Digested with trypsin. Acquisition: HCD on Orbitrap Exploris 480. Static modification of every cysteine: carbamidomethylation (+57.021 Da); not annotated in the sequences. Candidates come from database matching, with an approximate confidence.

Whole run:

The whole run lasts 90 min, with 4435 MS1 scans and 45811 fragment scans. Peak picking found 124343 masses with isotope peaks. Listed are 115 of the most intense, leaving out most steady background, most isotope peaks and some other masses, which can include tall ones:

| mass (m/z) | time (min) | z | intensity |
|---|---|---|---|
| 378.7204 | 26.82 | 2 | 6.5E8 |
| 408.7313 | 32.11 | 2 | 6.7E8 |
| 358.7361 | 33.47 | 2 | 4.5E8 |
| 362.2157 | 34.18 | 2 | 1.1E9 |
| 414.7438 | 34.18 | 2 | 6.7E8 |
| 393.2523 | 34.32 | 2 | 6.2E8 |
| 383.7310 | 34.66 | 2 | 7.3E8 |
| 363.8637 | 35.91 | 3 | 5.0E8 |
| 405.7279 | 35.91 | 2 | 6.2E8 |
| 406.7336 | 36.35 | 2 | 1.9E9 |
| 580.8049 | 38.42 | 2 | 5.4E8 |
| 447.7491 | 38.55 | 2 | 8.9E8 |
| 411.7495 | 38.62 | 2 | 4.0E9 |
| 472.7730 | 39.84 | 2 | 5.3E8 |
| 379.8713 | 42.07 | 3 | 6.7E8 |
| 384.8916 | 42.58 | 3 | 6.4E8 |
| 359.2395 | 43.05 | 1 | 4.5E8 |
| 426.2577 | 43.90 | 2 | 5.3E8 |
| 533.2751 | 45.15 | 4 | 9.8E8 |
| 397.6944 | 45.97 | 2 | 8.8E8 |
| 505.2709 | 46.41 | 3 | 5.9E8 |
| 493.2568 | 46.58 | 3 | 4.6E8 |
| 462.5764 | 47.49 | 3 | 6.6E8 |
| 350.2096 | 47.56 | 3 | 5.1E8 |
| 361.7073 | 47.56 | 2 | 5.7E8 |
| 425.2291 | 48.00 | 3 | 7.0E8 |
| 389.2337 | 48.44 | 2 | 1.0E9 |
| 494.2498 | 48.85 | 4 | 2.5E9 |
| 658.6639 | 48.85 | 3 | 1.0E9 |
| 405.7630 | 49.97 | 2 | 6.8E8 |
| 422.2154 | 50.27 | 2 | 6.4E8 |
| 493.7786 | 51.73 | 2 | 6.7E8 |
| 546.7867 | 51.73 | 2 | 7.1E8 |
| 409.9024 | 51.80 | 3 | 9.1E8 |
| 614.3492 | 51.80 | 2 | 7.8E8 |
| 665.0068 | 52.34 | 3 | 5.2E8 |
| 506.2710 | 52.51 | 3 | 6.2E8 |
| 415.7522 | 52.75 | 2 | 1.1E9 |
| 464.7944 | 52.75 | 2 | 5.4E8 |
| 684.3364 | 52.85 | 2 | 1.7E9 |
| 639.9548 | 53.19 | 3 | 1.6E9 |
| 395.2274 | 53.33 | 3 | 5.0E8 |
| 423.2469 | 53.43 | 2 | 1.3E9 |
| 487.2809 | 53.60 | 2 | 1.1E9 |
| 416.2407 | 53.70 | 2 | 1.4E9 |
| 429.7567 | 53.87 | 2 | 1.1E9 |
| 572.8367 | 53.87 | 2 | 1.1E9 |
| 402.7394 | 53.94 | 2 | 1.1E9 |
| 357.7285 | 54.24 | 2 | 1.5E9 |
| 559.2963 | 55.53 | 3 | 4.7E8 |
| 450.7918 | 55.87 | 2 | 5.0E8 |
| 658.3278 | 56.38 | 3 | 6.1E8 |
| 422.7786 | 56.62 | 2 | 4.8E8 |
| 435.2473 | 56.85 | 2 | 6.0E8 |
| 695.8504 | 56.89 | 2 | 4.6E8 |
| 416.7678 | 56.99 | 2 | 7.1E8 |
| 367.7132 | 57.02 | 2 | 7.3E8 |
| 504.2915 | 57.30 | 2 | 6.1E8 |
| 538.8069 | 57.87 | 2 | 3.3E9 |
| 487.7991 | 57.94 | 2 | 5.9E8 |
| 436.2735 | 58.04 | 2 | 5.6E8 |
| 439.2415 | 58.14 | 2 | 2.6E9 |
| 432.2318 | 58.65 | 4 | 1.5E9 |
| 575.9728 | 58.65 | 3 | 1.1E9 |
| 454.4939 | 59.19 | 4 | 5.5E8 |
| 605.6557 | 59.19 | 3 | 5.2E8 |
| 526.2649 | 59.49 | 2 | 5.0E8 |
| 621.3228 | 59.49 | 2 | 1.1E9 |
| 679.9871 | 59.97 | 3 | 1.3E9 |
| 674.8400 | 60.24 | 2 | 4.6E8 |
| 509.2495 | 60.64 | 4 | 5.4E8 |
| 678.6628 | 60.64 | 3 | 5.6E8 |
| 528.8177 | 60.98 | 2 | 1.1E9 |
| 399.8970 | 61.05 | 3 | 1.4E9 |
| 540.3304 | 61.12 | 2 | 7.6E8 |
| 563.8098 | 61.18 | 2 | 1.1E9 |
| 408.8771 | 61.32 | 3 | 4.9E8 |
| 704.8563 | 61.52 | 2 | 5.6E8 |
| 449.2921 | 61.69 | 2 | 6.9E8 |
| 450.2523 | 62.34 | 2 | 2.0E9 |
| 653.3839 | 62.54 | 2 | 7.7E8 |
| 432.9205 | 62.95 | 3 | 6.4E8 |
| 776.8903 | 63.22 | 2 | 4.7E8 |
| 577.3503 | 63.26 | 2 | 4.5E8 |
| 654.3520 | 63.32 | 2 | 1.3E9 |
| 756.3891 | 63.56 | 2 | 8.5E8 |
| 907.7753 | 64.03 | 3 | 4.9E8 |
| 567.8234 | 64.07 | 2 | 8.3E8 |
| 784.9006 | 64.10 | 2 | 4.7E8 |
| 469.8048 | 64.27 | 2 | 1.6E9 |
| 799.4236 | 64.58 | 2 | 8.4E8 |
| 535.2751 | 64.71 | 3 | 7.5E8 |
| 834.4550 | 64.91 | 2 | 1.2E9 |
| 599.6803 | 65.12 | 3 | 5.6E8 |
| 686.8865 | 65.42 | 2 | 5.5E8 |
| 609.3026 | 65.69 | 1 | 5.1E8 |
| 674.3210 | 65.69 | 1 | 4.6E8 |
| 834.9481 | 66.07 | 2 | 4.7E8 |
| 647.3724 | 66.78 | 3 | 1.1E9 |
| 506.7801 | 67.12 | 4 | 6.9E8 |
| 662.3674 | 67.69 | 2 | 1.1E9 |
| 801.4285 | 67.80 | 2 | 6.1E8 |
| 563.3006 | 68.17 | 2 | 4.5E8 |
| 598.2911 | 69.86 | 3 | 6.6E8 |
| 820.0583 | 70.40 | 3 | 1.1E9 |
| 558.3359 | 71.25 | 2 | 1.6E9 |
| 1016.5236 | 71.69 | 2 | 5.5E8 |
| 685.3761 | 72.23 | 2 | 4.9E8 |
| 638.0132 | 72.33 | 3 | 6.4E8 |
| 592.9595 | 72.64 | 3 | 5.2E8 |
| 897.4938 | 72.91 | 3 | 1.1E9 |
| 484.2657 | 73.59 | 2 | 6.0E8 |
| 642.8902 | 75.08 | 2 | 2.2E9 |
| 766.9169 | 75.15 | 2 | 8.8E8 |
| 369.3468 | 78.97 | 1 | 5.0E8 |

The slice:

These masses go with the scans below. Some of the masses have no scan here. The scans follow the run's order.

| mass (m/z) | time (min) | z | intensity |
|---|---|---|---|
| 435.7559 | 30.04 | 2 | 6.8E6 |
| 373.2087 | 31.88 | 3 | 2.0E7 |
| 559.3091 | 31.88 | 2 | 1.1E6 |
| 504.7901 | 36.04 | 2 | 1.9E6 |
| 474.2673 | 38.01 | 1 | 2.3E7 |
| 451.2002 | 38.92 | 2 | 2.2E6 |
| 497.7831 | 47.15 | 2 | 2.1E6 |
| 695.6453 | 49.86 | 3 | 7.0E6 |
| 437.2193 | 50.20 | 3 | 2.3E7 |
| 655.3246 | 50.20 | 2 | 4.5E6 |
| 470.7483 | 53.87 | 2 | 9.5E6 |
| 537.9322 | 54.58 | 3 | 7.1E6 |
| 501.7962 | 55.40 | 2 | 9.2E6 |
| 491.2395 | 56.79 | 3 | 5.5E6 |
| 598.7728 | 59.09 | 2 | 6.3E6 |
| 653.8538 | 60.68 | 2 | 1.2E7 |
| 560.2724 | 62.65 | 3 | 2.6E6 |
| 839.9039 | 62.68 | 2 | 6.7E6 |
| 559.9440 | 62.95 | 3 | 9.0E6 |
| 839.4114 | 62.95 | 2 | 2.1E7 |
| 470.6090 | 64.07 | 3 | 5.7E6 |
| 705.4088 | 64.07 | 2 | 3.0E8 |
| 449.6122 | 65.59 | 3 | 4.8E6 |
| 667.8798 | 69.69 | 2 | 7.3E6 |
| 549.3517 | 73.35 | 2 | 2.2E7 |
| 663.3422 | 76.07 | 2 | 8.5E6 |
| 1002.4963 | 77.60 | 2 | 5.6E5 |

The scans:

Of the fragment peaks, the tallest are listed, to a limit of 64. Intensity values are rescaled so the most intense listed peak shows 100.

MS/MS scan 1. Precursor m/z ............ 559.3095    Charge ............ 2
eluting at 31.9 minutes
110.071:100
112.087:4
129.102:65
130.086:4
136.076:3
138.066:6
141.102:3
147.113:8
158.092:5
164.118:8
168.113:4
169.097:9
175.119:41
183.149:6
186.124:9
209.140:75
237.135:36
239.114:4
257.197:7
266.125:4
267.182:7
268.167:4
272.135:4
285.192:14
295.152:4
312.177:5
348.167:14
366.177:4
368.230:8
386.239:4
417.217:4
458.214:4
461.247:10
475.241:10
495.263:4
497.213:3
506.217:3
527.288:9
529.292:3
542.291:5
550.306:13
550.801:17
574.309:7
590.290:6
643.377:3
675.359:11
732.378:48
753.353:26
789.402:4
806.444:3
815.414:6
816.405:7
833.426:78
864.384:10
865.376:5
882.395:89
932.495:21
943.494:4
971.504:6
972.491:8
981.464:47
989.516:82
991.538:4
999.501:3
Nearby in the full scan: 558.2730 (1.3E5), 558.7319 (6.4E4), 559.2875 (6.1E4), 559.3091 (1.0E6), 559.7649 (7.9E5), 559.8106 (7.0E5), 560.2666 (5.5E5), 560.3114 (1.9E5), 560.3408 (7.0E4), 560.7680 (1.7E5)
Likeliest peptide: KGVTGTVYHR
Probability: 99%
Explained peaks: Imm-H = 110.071 | y9 = 989.516 | y7 = 833.426 | y6 = 732.378 | y1 = 175.119 | y8 = 932.495 | parent-NH3(2+) = 550.801 | b3 = 285.192 | parent-H2O(2+) = 550.306 | y5 = 675.359 | y3 = 475.241 | b2 = 186.124 | b2-NH3 = 169.097 | b4-H2O = 368.230 | y9-NH3 = 972.491 | y4 = 574.309 | b3-H2O = 267.182 | a3 = 257.197 | y7-NH3 = 816.405 | y7-H2O = 815.414 | y9-H2O = 971.504 | y1-NH3 = 158.092 | y2 = 312.177 | y7(2+) = 417.217 | b3-NH3 = 268.167 | y9(2+) = 495.263 | b4 = 386.239 | b9 = 943.494 | b2-H2O = 168.113 | y3-NH3 = 458.214 | y2-NH3 = 295.152 | Imm-R-NH3 = 112.087 | Imm-Y = 136.076 | b7 = 643.377 | b8 = 806.444

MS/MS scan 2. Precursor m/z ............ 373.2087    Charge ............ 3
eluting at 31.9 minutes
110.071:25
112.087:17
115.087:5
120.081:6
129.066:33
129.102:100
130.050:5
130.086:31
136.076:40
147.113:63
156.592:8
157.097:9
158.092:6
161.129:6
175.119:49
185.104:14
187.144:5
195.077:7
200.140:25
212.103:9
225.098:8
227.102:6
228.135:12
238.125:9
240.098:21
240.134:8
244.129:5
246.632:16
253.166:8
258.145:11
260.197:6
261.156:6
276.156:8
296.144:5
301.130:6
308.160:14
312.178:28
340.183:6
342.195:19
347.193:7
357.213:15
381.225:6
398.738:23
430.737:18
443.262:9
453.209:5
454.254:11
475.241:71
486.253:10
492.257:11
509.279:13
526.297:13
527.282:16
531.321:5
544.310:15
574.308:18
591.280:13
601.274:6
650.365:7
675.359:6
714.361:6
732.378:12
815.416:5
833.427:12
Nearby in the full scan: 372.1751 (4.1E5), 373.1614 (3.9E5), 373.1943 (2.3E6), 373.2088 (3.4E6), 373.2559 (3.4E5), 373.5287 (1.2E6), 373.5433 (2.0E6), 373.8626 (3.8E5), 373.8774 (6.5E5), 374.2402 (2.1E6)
The same neutral mass as scan 1, at another charge and at about the same time. The peaks in common include scan 1's y1, y2, y3, y4, y5, y6 and y7.
Likeliest peptide: KGVTGTVYHR
Probability: 99%
Explained peaks: y3 = 475.241 | y1 = 175.119 | Imm-Y = 136.076 | y2 = 312.178 | Imm-H = 110.071 | y4 = 574.308 | Imm-R-NH3 = 112.087 | b6-NH3 = 527.282 | b6 = 544.310 | b6-H2O = 526.297 | y6 = 732.378 | y7 = 833.427 | internal GVT = 258.145 | y9-H2O(2+) = 486.253 | y3(2+) = 238.125 | b5 = 443.262 | internal GVT-H2O = 240.134 | y2(2+) = 156.592 | y6-H2O = 714.361 | y5 = 675.359 | y1-NH3 = 158.092 | y7-H2O = 815.416

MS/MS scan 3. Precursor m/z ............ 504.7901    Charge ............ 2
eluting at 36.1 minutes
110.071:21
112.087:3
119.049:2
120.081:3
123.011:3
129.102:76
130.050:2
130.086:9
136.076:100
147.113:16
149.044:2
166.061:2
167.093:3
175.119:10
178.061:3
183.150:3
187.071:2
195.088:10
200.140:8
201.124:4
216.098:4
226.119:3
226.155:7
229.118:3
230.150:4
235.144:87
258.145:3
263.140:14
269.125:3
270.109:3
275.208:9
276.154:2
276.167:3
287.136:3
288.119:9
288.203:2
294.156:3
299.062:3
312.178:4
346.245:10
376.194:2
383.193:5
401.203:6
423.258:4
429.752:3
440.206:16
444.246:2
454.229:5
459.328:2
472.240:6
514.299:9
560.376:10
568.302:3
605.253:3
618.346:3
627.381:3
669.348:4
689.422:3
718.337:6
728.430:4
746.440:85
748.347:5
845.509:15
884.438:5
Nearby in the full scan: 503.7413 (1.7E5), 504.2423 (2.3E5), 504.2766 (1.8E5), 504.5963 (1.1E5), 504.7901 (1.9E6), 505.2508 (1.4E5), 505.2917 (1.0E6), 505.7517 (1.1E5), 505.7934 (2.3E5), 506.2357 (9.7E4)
Likeliest peptide: YVGETIAKK
Probability: 99%
Explained peaks: Imm-Y = 136.076 | a2 = 235.144 | y7 = 746.440 | y1-H2O = 129.102 | y1 = 147.113 | y8 = 845.509 | b2 = 263.140 | y3 = 346.245 | y5 = 560.376 | y2 = 275.208 | internal GET = 288.119 | y1-NH3 = 130.086 | internal AK = 200.140 | internal GETI = 401.203 | y7-H2O = 728.430 | y8(2+) = 423.258 | internal GET-H2O = 270.109 | y6 = 689.422 | y4 = 459.328 | internal GE = 187.071

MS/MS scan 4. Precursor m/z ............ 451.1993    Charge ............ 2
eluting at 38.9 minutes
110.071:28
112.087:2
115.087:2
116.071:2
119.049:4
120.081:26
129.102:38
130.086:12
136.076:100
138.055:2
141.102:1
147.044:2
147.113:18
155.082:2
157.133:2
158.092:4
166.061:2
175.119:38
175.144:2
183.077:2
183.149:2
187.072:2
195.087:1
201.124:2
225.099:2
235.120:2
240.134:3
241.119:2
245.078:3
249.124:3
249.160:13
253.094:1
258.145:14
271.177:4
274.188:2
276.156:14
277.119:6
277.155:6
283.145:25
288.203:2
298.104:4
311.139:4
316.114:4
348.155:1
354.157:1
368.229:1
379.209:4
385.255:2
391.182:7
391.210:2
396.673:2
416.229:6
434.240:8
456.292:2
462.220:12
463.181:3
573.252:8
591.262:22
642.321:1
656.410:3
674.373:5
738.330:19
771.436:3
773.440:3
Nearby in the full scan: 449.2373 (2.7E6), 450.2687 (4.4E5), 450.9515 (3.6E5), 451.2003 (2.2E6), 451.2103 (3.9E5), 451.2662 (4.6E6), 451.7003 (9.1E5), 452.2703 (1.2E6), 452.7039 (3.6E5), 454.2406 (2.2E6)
Likeliest peptide: YFEADEK
Probability: 98%
Explained peaks: Imm-Y = 136.076 | y1-H2O = 129.102 | Imm-F = 120.081 | a2 = 283.145 | y5 = 591.262 | y6 = 738.330 | y1 = 147.113 | y2 = 276.156 | y2-H2O = 258.145 | y4 = 462.220 | y1-NH3 = 130.086 | y5-H2O = 573.252 | y3 = 391.182 | internal FE = 277.119 | internal EAD-H2O = 298.104 | internal EAD = 316.114 | b2 = 311.139 | internal FE-CO = 249.124 | internal DE = 245.078 | internal FEAD = 463.181 | internal AD = 187.072 | internal FEA = 348.155

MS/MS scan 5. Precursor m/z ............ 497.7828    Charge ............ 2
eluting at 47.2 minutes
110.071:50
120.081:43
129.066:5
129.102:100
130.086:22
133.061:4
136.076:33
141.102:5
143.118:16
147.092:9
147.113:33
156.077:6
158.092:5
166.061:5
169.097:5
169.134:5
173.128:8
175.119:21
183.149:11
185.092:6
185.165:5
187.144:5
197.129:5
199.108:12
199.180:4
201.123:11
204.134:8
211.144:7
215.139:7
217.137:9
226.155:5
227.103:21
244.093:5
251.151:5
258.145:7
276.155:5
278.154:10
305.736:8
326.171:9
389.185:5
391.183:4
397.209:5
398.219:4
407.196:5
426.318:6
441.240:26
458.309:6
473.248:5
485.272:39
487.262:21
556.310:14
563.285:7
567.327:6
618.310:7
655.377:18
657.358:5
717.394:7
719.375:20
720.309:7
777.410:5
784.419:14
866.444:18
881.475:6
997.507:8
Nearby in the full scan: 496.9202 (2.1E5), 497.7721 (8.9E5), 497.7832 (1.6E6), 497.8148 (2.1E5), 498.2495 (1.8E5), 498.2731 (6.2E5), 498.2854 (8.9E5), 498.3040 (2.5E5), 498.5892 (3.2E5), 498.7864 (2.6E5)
Likeliest peptide: IPEVAPPSGK
Probability: 99%
Explained peaks: y1-H2O = 129.102 | y5 = 485.272 | y1 = 147.113 | y9(2+) = 441.240 | y1-NH3 = 130.086 | y7 = 655.377 | y6 = 556.310 | y8 = 784.419 | a2 = 183.149 | internal PEV = 326.171 | y2 = 204.134 | b2 = 211.144 | y9 = 881.475 | internal PEVA = 397.209
Probable second peptide in the scan: KFGVGVEMK [z=2] - y2 = 278.154 | y3 = 407.196 | y5 = 563.285 | b7 = 717.394 | y7 = 719.375 | y8 = 866.444

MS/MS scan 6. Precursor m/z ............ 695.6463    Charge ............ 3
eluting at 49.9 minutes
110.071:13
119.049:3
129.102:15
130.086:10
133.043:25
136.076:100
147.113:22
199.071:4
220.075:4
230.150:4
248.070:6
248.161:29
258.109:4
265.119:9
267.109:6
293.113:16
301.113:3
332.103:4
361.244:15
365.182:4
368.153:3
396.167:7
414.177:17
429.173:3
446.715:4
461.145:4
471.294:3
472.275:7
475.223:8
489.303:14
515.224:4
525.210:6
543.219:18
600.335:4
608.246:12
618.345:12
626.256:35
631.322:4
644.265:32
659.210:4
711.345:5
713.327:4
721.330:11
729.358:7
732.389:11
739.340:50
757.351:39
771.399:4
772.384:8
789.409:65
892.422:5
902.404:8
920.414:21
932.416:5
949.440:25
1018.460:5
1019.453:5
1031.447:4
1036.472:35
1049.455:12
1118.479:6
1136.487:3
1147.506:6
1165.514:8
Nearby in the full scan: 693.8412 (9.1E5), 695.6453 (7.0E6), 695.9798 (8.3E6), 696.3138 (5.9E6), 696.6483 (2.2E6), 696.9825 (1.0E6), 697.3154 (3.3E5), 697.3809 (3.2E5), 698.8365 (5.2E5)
Likeliest peptide: EFHETIYESCGNEQLTK
Probability: 99%
Explained peaks: Imm-Y = 136.076 | y7 = 789.409 | b6-H2O = 739.340 | b6 = 757.351 | b5-H2O = 626.256 | y9 = 1036.472 | b5 = 644.265 | y2 = 248.161 | y8 = 949.440 | Imm-C(cam) = 133.043 | y1 = 147.113 | b7 = 920.414 | b4 = 543.219 | b3 = 414.177 | internal YE = 293.113 | y3 = 361.244 | y1-H2O = 129.102 | y4 = 489.303 | Imm-H = 110.071 | y5 = 618.345 | b8 = 1049.455 | y6 = 732.389 | y12(2+) = 721.330 | y1-NH3 = 130.086 | internal YE-CO = 265.119 | b7-H2O = 902.404 | y8(2+) = 475.223 | y7-NH3 = 772.384 | y10 = 1165.514 | a6 = 729.358 | b3-H2O = 396.167 | y4-NH3 = 472.275 | internal SC = 248.070 | y10-H2O = 1147.506 | b9-H2O = 1118.479 | internal HE = 267.109 | b4-H2O = 525.210 | y9-NH3 = 1019.453 | y8-NH3 = 932.416 | y9-H2O = 1018.460 | a7 = 892.422 | a4 = 515.224 | y2-H2O = 230.150 | y5-H2O = 600.335 | b8-H2O = 1031.447 | internal CGNE = 461.145 | y7-H2O = 771.399 | internal EQ = 258.109 | internal CGN = 332.103 | internal SC-CO = 220.075 | internal HET = 368.153 | internal GNEQ = 429.173 | y4-H2O = 471.294 | internal GNE = 301.113 | b9 = 1136.487

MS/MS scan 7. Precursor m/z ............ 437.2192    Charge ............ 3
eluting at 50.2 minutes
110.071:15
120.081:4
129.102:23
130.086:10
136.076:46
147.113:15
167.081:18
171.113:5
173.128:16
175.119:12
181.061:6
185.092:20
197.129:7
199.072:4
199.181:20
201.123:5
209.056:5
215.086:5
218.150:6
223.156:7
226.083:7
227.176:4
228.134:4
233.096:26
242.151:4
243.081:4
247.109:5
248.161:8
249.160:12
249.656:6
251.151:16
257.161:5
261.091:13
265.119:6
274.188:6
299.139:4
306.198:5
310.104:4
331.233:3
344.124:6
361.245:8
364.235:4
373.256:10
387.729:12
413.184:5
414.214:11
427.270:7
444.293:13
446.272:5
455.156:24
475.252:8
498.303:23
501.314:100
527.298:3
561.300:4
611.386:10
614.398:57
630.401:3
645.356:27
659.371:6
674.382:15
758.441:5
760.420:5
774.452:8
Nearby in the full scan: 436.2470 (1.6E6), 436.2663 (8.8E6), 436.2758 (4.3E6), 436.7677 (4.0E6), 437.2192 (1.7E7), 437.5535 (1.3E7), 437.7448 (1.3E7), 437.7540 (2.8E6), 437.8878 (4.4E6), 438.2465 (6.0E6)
Likeliest peptide: ENEYYIHITK
Probability: 99%
Explained peaks: Imm-Y = 136.076 | y4 = 498.303 | y1-H2O = 129.102 | y1 = 147.113 | Imm-H = 110.071 | y6(2+) = 387.729 | internal YIH = 414.214 | y1-NH3 = 130.086 | y5 = 611.386 | y6 = 774.452 | y3 = 361.245 | y2 = 248.161 | b2-H2O = 226.083 | y4(2+) = 249.656 | y5(2+) = 306.198 | internal IHI = 364.235 | internal YIHI = 527.298

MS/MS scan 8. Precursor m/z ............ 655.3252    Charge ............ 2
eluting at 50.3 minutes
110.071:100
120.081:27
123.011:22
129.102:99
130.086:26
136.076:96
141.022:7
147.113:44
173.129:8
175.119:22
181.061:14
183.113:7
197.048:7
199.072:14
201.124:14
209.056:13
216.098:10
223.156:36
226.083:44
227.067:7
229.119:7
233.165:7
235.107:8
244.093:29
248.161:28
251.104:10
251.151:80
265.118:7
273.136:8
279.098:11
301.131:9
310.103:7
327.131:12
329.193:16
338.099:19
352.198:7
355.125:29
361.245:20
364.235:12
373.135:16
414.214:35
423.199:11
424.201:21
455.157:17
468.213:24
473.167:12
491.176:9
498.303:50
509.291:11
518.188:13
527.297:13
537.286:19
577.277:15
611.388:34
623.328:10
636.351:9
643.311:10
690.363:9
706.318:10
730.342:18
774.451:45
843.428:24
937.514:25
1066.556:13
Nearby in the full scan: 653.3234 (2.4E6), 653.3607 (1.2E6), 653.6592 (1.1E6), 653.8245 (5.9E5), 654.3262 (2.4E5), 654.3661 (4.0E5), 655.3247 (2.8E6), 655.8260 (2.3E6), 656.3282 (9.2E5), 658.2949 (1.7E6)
Same neutral mass as scan 7, at another charge and at about the same time. Recurring here: scan 7's y1, y2, y3, y4, y5 and y6.
Likeliest peptide: ENEYYIHITK
Probability: 99%
Explained peaks: Imm-H = 110.071 | y1-H2O = 129.102 | Imm-Y = 136.076 | internal IH = 251.151 | y4 = 498.303 | y6 = 774.451 | b2-H2O = 226.083 | y1 = 147.113 | internal IH-CO = 223.156 | internal YIH = 414.214 | y5 = 611.388 | b3-H2O = 355.125 | b2 = 244.093 | y2 = 248.161 | y1-NH3 = 130.086 | y7 = 937.514 | y3 = 361.245 | b3 = 373.135 | internal YYIH = 577.277 | y8 = 1066.556 | b4-H2O = 518.188 | internal YIHI = 527.297 | internal YY = 327.131 | internal IHI = 364.235 | a2 = 216.098 | internal HIT = 352.198 | b2-NH3 = 227.067

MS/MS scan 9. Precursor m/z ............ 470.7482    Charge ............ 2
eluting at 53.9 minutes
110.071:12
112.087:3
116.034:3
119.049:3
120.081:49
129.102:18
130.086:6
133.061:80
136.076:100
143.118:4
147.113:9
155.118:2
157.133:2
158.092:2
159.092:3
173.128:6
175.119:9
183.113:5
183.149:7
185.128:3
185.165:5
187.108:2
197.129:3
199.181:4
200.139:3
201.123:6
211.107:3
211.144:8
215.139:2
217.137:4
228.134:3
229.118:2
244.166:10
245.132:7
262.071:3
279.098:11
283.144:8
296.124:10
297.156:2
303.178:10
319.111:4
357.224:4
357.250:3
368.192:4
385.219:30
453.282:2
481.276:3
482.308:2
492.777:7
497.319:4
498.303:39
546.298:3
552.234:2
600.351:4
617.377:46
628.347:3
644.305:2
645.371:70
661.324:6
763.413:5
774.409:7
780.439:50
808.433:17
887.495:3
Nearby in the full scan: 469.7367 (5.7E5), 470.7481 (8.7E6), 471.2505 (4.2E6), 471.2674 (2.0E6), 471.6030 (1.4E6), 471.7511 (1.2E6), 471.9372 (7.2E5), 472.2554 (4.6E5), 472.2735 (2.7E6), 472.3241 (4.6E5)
Likeliest peptide: RVEIFYN
Probability: 85%
Runners-up: other, 15%
Explained peaks: Imm-Y = 136.076 | y1 = 133.061 | b5 = 645.371 | a6 = 780.439 | Imm-F = 120.081 | a5 = 617.377 | b4 = 498.303 | b3 = 385.219 | b6 = 808.433 | y2-NH3 = 279.098 | y2 = 296.124 | internal VE-CO = 201.123 | b3-NH3 = 368.192 | a3 = 357.224 | b4-NH3 = 481.276 | b5-NH3 = 628.347 | Imm-R-NH3 = 112.087 | y1-NH3 = 116.034 | internal VE-H2O = 211.107 | internal VE = 229.118

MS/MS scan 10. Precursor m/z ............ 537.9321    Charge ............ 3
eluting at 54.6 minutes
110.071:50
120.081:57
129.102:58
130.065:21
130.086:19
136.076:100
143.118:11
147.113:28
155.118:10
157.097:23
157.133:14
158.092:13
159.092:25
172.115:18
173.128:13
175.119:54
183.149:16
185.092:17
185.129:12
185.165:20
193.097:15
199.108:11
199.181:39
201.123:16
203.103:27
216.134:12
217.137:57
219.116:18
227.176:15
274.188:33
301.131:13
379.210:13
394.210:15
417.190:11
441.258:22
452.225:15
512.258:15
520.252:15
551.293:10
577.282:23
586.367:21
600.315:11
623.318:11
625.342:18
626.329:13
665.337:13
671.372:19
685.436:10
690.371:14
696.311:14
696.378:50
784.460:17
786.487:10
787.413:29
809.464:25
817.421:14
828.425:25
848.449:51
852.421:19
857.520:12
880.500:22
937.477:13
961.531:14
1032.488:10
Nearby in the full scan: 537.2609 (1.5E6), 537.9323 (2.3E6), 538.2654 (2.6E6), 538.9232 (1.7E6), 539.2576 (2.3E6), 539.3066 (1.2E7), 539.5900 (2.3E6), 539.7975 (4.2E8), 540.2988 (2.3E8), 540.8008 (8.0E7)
Likeliest peptide: MLGGDEEAIALEHAR
Probability: 90%
Explained peaks: a2 = 217.137 | y1 = 175.119 | Imm-H = 110.071 | y6 = 696.378 | y7 = 809.464 | y8 = 880.500 | y5 = 625.342 | y4 = 512.258 | y1-NH3 = 158.092

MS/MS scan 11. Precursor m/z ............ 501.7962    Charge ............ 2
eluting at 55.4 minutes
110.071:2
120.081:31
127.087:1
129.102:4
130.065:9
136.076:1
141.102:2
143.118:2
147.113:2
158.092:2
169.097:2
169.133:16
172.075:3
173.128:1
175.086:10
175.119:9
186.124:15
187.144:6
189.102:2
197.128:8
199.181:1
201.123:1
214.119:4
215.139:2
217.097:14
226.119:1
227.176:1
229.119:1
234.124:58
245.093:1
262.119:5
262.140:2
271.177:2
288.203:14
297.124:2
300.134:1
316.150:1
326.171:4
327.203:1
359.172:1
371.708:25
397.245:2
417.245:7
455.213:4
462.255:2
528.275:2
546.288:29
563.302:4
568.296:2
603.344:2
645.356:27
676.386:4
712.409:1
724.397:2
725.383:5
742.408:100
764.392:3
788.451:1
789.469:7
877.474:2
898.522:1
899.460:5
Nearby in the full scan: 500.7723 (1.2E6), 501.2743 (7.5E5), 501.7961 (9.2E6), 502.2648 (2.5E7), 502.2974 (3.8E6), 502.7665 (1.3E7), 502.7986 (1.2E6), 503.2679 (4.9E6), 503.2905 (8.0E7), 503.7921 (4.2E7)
Likeliest peptide: NVLLTSIDK
Probability: 90%
Explained peaks: a2 = 186.124 | y7 = 789.469 | y1-H2O = 129.102 | y6 = 676.386 | b2 = 214.119 | y5 = 563.302 | y2 = 262.140 | y1 = 147.113 | y4 = 462.255 | b3 = 327.203
Probable second peptide in the scan: NFPVEELR [z=2] - y1 = 175.119 | b2 = 262.119 | y2 = 288.203 | b3 = 359.172 | y3 = 417.245 | y4 = 546.288 | y5 = 645.356 | y6 = 742.408

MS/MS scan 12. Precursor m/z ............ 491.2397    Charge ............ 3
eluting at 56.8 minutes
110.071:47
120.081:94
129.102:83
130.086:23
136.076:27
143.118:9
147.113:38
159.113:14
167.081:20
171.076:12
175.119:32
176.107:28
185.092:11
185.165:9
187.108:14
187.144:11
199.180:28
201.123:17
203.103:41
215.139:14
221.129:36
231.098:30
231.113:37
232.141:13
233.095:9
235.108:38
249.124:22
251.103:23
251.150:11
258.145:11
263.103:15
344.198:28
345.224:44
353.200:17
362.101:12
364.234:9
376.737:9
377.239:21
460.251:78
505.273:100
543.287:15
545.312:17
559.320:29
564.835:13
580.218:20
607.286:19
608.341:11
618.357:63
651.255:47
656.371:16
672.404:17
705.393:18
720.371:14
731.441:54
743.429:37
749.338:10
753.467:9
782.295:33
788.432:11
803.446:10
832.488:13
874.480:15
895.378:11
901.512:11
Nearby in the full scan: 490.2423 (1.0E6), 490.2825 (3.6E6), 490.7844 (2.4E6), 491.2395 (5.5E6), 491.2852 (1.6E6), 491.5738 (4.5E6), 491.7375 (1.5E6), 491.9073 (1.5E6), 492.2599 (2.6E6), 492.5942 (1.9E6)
Likeliest peptide: EMAEHAMLVDLGR
Probability: 99%
Explained peaks: y4 = 460.251 | Imm-H = 110.071 | b6-H2O = 651.255 | y3 = 345.224 | b7-H2O = 782.295 | y1 = 175.119 | y5 = 559.320 | internal MLV = 344.198 | b5-H2O = 580.218 | y6 = 672.404 | y8 = 874.480 | y2 = 232.141 | b8-H2O = 895.378 | y7 = 803.446 | a2 = 233.095

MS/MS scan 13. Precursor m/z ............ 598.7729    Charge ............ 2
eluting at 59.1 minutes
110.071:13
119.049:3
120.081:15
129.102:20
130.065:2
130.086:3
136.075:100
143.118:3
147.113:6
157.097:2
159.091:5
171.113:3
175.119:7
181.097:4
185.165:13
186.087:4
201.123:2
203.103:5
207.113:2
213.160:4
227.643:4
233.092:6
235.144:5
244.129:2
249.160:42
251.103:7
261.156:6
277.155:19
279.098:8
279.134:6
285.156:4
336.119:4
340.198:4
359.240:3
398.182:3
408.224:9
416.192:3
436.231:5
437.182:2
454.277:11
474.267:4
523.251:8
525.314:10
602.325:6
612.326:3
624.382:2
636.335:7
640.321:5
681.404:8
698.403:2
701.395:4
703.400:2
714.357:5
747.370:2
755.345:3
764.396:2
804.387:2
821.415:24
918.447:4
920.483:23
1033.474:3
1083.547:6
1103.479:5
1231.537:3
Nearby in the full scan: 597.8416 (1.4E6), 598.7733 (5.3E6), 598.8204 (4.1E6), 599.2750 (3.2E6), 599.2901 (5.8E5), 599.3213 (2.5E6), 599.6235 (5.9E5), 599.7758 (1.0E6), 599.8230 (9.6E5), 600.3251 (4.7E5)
Likeliest peptide: YDGFANLHPY
Probability: 80%
Runners-up: other, 20%
Explained peaks: Imm-Y = 136.075 | Imm-F = 120.081 | Imm-H = 110.071 | b2 = 279.098 | a2 = 251.103 | y2 = 279.134 | internal ANLH = 436.231 | y6 = 714.357 | y8 = 918.447 | b3 = 336.119 | y3 = 416.192 | y9 = 1033.474 | y3-H2O = 398.182

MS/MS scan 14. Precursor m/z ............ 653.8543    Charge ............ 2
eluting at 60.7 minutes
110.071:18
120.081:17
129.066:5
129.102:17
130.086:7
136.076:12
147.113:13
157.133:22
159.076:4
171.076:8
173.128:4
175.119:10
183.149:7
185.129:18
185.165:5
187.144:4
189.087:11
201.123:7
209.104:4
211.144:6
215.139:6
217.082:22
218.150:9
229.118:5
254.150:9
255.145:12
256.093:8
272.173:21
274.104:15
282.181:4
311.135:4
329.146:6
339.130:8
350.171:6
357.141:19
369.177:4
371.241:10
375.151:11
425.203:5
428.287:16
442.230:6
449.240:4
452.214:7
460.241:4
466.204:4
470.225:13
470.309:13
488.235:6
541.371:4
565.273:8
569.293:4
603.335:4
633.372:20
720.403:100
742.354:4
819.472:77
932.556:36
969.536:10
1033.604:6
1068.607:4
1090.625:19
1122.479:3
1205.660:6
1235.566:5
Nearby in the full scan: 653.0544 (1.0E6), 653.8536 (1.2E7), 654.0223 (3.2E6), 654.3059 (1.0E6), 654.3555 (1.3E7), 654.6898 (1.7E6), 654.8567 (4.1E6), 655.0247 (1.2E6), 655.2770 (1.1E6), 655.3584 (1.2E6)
Likeliest peptide: TDGTLVSYVVPR
Probability: 99%
Explained peaks: y6 = 720.403 | y7 = 819.472 | y8 = 932.556 | b2 = 217.082 | y2 = 272.173 | y5 = 633.372 | b4-H2O = 357.141 | y10 = 1090.625 | b3 = 274.104 | b5-H2O = 470.225 | y4 = 470.309 | Imm-Y = 136.076 | y2-NH3 = 255.145 | b4 = 375.151 | a2 = 189.087 | y3 = 371.241 | y1 = 175.119 | b3-H2O = 256.093 | internal VSY = 350.171 | y9 = 1033.604 | internal TL = 215.139 | y11 = 1205.660 | b5 = 488.235 | internal TL-CO = 187.144 | a5 = 460.241 | internal GT = 159.076 | internal VSYV = 449.240 | b6-H2O = 569.293 | y11(2+) = 603.335

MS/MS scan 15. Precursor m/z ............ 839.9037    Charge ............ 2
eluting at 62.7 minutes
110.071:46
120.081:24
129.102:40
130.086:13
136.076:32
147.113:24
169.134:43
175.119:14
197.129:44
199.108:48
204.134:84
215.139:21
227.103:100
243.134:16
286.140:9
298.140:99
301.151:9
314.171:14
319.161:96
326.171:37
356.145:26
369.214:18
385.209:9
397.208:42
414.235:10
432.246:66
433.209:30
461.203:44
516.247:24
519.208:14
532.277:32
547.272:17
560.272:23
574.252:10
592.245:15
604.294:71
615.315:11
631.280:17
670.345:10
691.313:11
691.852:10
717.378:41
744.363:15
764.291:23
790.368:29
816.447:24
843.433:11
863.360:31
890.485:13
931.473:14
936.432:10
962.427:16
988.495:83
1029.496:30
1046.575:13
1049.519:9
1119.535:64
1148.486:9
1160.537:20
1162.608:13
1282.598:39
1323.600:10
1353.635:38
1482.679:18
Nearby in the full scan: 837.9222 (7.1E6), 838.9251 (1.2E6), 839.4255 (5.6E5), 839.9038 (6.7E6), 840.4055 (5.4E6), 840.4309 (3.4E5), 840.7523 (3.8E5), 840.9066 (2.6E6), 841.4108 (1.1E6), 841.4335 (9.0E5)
Likeliest peptide: VPEAYMGDVIGDIN(+0.98)GK
Probability: 99%
Explained peaks: internal PE = 227.103 | internal PEA = 298.140 | y3 = 319.161 | y2 = 204.134 | y10 = 988.495 | y6 = 604.294 | y4 = 432.246 | y11 = 1119.535 | internal PE-CO = 199.108 | internal PEAY = 461.203 | b2 = 197.129 | a2 = 169.134 | b4 = 397.208 | y7 = 717.378 | y1-H2O = 129.102 | y12 = 1282.598 | y13 = 1353.635 | b3 = 326.171 | Imm-Y = 136.076 | a5 = 532.277 | b8 = 863.360 | y15(2+) = 790.368 | y1 = 147.113 | y8 = 816.447 | b5 = 560.272 | y14 = 1482.679 | a4 = 369.214 | y5 = 547.272 | b9 = 962.427 | internal PEAYM = 592.245 | y9 = 931.473 | y1-NH3 = 130.086 | b6 = 691.313 | y4-H2O = 414.235 | y3-H2O = 301.151 | internal GDVI = 385.209 | internal IGD = 286.140

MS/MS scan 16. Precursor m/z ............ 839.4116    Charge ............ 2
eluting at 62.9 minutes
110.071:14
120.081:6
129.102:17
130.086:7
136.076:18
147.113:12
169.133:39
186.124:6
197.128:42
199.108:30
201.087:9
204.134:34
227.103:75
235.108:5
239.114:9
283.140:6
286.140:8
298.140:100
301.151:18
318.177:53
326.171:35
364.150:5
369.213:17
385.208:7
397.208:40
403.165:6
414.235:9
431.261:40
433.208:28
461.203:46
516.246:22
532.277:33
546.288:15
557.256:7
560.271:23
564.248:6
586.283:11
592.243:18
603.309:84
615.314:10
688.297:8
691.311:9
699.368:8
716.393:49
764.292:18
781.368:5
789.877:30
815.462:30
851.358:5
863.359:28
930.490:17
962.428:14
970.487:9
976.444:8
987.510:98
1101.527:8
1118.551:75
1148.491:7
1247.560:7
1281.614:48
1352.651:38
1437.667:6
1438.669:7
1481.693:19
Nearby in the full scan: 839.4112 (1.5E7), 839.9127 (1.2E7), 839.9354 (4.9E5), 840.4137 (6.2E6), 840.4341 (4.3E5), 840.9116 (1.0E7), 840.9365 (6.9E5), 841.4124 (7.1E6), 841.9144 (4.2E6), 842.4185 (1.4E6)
Against scan 15, this peptide measures about 0.98 Da lighter. The peaks in common include scan 15's b3, b4, b5, b6, b8, b9, y1 and y2. Shifted by that mass: that scan's y3 to 318.177, y4 to 431.261, y5 to 546.288, y6 to 603.309, y7 to 716.393.
Likeliest peptide: VPEAYMGDVIGDINGK
Probability: 99%
Explained peaks: internal PEA = 298.140 | y10 = 987.510 | y6 = 603.309 | internal PE = 227.103 | y11 = 1118.551 | y3 = 318.177 | y7 = 716.393 | y12 = 1281.614 | internal PEAY = 461.203 | b2 = 197.128 | y4 = 431.261 | b4 = 397.208 | a2 = 169.133 | y13 = 1352.651 | b3 = 326.171 | y2 = 204.134 | a5 = 532.277 | y15(2+) = 789.877 | internal PE-CO = 199.108 | y8 = 815.462 | b8 = 863.359 | b5 = 560.271 | y14 = 1481.693 | internal PEAYM = 592.243 | Imm-Y = 136.076 | y3-NH3 = 301.151 | y9 = 930.490 | a4 = 369.213 | y1-H2O = 129.102 | y5 = 546.288 | b9 = 962.428 | y1 = 147.113 | y6-NH3 = 586.283 | y10-NH3 = 970.487 | internal EA = 201.087 | y4-NH3 = 414.235 | b6 = 691.311 | y7-NH3 = 699.368 | y11-NH3 = 1101.527 | internal IGD = 286.140 | internal GDVI = 385.208 | y1-NH3 = 130.086 | b12 = 1247.560 | internal MGDV = 403.165 | y2-H2O = 186.124 | internal AY = 235.108 | internal EAY = 364.150 | y15-NH3(2+) = 781.368

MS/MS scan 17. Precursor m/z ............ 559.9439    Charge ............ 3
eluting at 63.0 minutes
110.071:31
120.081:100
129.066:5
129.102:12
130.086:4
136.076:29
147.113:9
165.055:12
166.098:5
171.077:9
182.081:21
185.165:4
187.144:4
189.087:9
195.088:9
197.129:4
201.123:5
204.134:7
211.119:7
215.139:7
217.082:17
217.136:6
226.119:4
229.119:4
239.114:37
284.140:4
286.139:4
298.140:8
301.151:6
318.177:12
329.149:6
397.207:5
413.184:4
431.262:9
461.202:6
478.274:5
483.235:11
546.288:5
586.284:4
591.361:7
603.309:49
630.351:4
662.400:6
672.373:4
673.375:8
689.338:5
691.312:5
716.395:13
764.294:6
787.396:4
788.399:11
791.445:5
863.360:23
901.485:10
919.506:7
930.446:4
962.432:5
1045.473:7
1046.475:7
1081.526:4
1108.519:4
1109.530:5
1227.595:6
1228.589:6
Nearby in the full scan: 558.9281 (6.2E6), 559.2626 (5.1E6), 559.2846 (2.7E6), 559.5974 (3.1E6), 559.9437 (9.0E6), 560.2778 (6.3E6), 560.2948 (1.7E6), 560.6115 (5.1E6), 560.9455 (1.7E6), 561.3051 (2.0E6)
The same neutral mass as scan 16, at another charge and at about the same time. Recurring here: that scan's b9, y1, y2, y3, y4, y5, y6 and y7.
Likeliest peptide: VPEAYMGDVIGDINGK
Probability: 99%
Explained peaks: y6 = 603.309 | Imm-Y = 136.076 | b8 = 863.360 | y7 = 716.395 | y1-H2O = 129.102 | y3 = 318.177 | y1 = 147.113 | y4 = 431.262 | internal PEA = 298.140 | y2 = 204.134 | internal PEAY = 461.202 | y3-NH3 = 301.151 | b4 = 397.207 | b9 = 962.432 | y5 = 546.288 | b6 = 691.312 | b2 = 197.129 | internal IGD = 286.139 | y1-NH3 = 130.086 | y6-NH3 = 586.284

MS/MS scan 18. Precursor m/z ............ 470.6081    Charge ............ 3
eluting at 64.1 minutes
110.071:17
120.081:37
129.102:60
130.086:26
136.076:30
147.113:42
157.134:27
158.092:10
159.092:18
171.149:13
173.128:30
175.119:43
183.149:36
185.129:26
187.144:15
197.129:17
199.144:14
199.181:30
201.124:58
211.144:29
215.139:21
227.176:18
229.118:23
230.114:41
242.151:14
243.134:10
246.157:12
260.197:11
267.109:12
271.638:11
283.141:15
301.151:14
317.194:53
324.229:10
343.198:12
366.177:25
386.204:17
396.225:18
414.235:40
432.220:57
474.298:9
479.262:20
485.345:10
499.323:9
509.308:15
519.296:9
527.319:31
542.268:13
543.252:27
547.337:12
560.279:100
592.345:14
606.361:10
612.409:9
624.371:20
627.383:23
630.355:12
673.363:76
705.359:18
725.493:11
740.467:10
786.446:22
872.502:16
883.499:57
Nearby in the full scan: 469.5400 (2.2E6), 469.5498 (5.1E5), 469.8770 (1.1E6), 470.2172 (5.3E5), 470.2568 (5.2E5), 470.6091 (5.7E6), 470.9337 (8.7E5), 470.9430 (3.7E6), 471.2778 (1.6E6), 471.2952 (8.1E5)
Likeliest peptide: IATQIPLLQDAAR
Probability: 99%
Explained peaks: y5 = 560.279 | y6 = 673.363 | y4 = 432.220 | y8 = 883.499 | y3 = 317.194 | y1 = 175.119 | internal TQ = 230.114 | b4 = 414.235 | internal IP-CO = 183.149 | b5 = 527.319 | internal LL-CO = 199.181 | internal IP = 211.144 | y5-NH3 = 543.252 | a2 = 157.134 | b2 = 185.129 | y7 = 786.446 | b6 = 624.371 | b4-H2O = 396.225 | internal LL = 227.176 | internal ATQ-H2O = 283.141 | b5-H2O = 509.308 | internal ATQ = 301.151 | internal QI = 242.151 | y5-H2O = 542.268 | y2 = 246.157 | internal TQI = 343.198 | y5-H2O(2+) = 271.638 | internal IPL = 324.229 | b6-H2O = 606.361 | y1-NH3 = 158.092 | a5 = 499.323

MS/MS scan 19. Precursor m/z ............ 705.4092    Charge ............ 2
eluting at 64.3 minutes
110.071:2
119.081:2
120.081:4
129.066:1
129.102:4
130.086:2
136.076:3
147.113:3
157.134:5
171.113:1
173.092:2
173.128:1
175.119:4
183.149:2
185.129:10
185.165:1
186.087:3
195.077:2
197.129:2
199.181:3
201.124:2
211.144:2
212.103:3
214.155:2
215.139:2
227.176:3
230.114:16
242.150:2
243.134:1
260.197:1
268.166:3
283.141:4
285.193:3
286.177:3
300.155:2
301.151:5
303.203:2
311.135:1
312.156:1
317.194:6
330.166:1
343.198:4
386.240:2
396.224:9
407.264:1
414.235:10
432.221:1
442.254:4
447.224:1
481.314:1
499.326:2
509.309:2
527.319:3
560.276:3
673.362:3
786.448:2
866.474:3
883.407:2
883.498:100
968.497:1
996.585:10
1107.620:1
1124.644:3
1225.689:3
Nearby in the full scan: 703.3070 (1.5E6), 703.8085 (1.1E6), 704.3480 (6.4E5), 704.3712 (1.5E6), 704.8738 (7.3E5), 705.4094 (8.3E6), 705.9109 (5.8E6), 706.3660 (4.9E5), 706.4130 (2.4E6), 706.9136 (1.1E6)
Same neutral mass as scan 18, in a different charge state and at about the same time. The peaks in common include that scan's b5, y1, y3, y4, y5, y6, y7 and y8.
Likeliest peptide: IATQIPLLQDAAR
Probability: 99%
Explained peaks: y8 = 883.498 | internal TQ = 230.114 | y9 = 996.585 | b2 = 185.129 | b4 = 414.235 | b4-H2O = 396.224 | y3 = 317.194 | internal ATQ = 301.151 | a2 = 157.134 | y1 = 175.119 | internal ATQ-H2O = 283.141 | y8(2+) = 442.254 | internal TQI = 343.198 | y6 = 673.362 | y10 = 1124.644 | b3-H2O = 268.166 | internal LL = 227.176 | internal TQ-H2O = 212.103 | internal LL-CO = 199.181 | y11 = 1225.689 | y8-NH3 = 866.474 | b5 = 527.319 | b3 = 286.177 | y5 = 560.276 | y7 = 786.448 | a5 = 499.326 | internal QI = 242.150 | internal QI-CO = 214.155 | b5-H2O = 509.309 | internal IP = 211.144 | a4 = 386.240 | internal IP-CO = 183.149 | internal AT = 173.092 | y4 = 432.221 | y10-NH3 = 1107.620

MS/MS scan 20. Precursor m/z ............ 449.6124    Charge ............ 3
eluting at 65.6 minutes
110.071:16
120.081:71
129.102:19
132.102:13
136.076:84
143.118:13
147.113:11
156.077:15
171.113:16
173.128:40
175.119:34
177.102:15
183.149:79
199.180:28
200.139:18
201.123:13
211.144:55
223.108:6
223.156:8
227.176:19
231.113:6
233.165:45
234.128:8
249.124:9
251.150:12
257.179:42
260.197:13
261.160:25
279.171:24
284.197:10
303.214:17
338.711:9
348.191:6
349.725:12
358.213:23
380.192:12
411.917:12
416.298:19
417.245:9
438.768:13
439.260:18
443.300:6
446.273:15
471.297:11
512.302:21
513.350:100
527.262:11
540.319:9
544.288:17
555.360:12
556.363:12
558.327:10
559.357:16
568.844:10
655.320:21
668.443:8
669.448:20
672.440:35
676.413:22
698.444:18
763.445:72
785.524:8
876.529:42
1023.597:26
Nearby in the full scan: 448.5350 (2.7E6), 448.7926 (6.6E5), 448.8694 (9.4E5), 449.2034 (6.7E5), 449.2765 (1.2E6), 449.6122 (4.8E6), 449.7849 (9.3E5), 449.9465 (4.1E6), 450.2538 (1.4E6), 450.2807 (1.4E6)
Likeliest peptide: LPLFLSYPIKR
Probability: 99%
Explained peaks: y4 = 513.350 | Imm-Y = 136.076 | a2 = 183.149 | y6 = 763.445 | Imm-F = 120.081 | b2 = 211.144 | internal LF-CO = 233.165 | y7 = 876.529 | y4(2+) = 257.179 | internal LS-CO = 173.128 | y1 = 175.119 | y8 = 1023.597 | internal LF = 261.160 | internal PLF = 358.213 | y5 = 676.413 | y8(2+) = 512.302 | y3 = 416.298 | y3-NH3(2+) = 200.139 | y2 = 303.214 | y7(2+) = 438.768 | internal LS = 201.123 | y10(3+) = 411.917 | b4 = 471.297 | internal PLFLS = 558.327 | y9(2+) = 568.844 | y5(2+) = 338.711 | a4 = 443.300 | internal FLS = 348.191

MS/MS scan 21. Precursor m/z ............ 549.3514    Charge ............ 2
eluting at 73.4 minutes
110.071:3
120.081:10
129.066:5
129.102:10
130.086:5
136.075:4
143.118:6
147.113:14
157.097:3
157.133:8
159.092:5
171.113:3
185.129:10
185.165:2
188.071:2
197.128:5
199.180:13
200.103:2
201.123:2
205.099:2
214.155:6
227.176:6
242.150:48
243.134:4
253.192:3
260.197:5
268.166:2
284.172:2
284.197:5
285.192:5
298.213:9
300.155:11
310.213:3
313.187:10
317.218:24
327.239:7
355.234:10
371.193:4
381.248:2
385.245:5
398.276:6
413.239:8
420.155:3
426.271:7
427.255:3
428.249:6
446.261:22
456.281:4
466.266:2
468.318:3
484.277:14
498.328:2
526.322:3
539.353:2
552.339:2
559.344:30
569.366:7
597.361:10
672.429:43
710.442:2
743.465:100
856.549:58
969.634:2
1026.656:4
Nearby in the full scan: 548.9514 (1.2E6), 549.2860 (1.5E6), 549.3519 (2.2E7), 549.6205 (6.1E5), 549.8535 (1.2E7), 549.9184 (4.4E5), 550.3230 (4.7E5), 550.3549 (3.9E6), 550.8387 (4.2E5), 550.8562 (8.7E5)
Likeliest peptide: AGIIAILEGIK
Probability: 99%
Explained peaks: y7 = 743.465 | y8 = 856.549 | b3 = 242.150 | y6 = 672.429 | y5 = 559.344 | y3 = 317.218 | y4 = 446.261 | y1 = 147.113 | internal II-CO = 199.180 | internal LEG = 300.155 | internal IA = 185.129 | b4 = 355.234 | y1-H2O = 129.102 | internal IIA = 298.213 | internal IA-CO = 157.133 | internal ILEG = 413.239 | a4 = 327.239 | b5 = 426.271 | a5 = 398.276 | a3 = 214.155 | y4-H2O = 428.249 | internal GI-CO = 143.118 | internal II = 227.176 | y1-NH3 = 130.086 | b2 = 129.066 | internal GII = 284.197 | y2 = 260.197 | internal LE = 243.134 | y10 = 1026.656 | internal GI = 171.113 | internal AILE = 427.255 | y9 = 969.634 | b6 = 539.353

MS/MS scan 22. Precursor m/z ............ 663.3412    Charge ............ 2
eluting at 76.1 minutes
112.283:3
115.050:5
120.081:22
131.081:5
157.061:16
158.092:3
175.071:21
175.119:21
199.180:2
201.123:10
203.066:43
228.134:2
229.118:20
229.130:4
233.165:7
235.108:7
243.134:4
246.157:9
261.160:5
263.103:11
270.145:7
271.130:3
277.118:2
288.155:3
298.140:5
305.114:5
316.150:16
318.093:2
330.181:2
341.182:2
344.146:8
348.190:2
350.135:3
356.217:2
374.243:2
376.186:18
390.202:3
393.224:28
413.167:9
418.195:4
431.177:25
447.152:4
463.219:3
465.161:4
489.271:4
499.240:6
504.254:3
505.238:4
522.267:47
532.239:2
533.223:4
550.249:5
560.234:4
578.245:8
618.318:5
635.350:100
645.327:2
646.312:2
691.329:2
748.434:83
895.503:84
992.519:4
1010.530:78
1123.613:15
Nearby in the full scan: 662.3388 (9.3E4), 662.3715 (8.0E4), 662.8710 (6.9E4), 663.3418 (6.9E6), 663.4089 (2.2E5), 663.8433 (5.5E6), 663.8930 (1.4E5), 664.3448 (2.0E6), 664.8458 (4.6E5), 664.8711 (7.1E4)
Likeliest peptide: SDLDFLLEFAR
Probability: 99%
Explained peaks: y5 = 635.350 | y7 = 895.503 | y6 = 748.434 | y8 = 1010.530 | y4 = 522.267 | b2 = 203.066 | y3 = 393.224 | b4 = 431.177 | Imm-F = 120.081 | y1 = 175.119 | a2 = 175.071 | internal DL = 229.118 | internal LDF = 376.186 | b3 = 316.150 | y9 = 1123.613 | internal DF = 263.103 | internal DL-CO = 201.123 | y2 = 246.157 | b4-H2O = 413.167 | b5 = 578.245 | internal DLD = 344.146 | internal FL-CO = 233.165 | internal DF-CO = 235.108 | internal FL = 261.160 | a5 = 550.249 | b3-H2O = 298.140 | b5-H2O = 560.234 | internal LE = 243.134 | internal LDFL = 489.271 | y2-NH3 = 229.130 | y8-H2O = 992.519 | y4-NH3 = 505.238 | y4-H2O = 504.254 | y1-NH3 = 158.092 | internal LEF = 390.202 | a3 = 288.155 | internal FLL = 374.243 | b6 = 691.329 | internal LLE = 356.217 | internal EF = 277.118

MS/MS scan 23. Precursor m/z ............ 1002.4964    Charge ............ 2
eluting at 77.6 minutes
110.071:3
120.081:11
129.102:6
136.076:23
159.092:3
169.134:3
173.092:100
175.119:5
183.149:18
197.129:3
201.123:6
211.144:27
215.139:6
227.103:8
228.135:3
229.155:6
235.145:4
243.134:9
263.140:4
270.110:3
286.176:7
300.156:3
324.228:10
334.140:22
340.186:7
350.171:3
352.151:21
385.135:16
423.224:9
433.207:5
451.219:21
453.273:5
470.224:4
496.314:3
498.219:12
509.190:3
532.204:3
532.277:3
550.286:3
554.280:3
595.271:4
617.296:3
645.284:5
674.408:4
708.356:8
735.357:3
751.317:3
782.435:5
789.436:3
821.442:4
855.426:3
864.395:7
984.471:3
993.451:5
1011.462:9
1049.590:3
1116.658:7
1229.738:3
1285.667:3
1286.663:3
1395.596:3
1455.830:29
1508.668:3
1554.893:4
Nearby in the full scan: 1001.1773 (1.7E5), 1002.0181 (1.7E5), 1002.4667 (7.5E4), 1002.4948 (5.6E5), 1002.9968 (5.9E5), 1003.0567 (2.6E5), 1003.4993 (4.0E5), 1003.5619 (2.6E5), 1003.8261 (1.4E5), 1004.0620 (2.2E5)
Likeliest peptide: ELLSEYEFPGDDIPIIPG
Probability: 90%
Explained peaks: y2 = 173.092 | Imm-Y = 136.076 | internal PGDD = 385.135 | internal PGDDI = 498.219 | Imm-F = 120.081 | internal IPI = 324.228 | b2 = 243.134 | b8 = 1011.462 | y3 = 286.176 | b7 = 864.395 | a2 = 215.139 | b8-H2O = 993.451 | y8-H2O = 821.442 | internal PGDDIP = 595.271 | internal SEYE = 509.190 | internal PGD = 270.110 | b13 = 1508.668 | b12 = 1395.596 | y5 = 496.314 | b5-H2O = 554.280 | b6 = 735.357

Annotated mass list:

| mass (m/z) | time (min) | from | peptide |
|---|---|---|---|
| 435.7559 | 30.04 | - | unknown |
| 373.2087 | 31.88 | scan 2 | KGVTGTVYHR |
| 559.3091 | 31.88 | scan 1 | KGVTGTVYHR |
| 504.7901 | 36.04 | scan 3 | YVGETIAKK |
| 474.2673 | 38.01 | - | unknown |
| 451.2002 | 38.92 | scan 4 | YFEADEK |
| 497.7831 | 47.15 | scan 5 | IPEVAPPSGK |
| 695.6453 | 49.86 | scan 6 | EFHETIYESCGNEQLTK |
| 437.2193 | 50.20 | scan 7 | ENEYYIHITK |
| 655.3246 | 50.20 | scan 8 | ENEYYIHITK |
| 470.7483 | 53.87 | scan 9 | RVEIFYN |
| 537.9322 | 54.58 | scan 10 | MLGGDEEAIALEHAR |
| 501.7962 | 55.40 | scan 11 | NVLLTSIDK |
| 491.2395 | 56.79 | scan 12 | EMAEHAMLVDLGR |
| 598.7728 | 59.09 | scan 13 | YDGFANLHPY (uncertain) |
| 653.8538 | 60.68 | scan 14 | TDGTLVSYVVPR |
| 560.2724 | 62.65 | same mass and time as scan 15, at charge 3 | VPEAYMGDVIGDIN(+0.98)GK |
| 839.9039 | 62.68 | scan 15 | VPEAYMGDVIGDIN(+0.98)GK |
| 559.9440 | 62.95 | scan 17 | VPEAYMGDVIGDINGK |
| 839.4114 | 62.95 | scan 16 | VPEAYMGDVIGDINGK |
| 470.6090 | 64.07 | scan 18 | IATQIPLLQDAAR |
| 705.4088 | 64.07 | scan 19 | IATQIPLLQDAAR |
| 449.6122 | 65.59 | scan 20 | LPLFLSYPIKR |
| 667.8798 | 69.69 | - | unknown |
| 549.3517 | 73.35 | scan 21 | AGIIAILEGIK |
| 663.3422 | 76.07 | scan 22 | SDLDFLLEFAR |
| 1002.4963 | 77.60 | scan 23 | ELLSEYEFPGDDIPIIPG |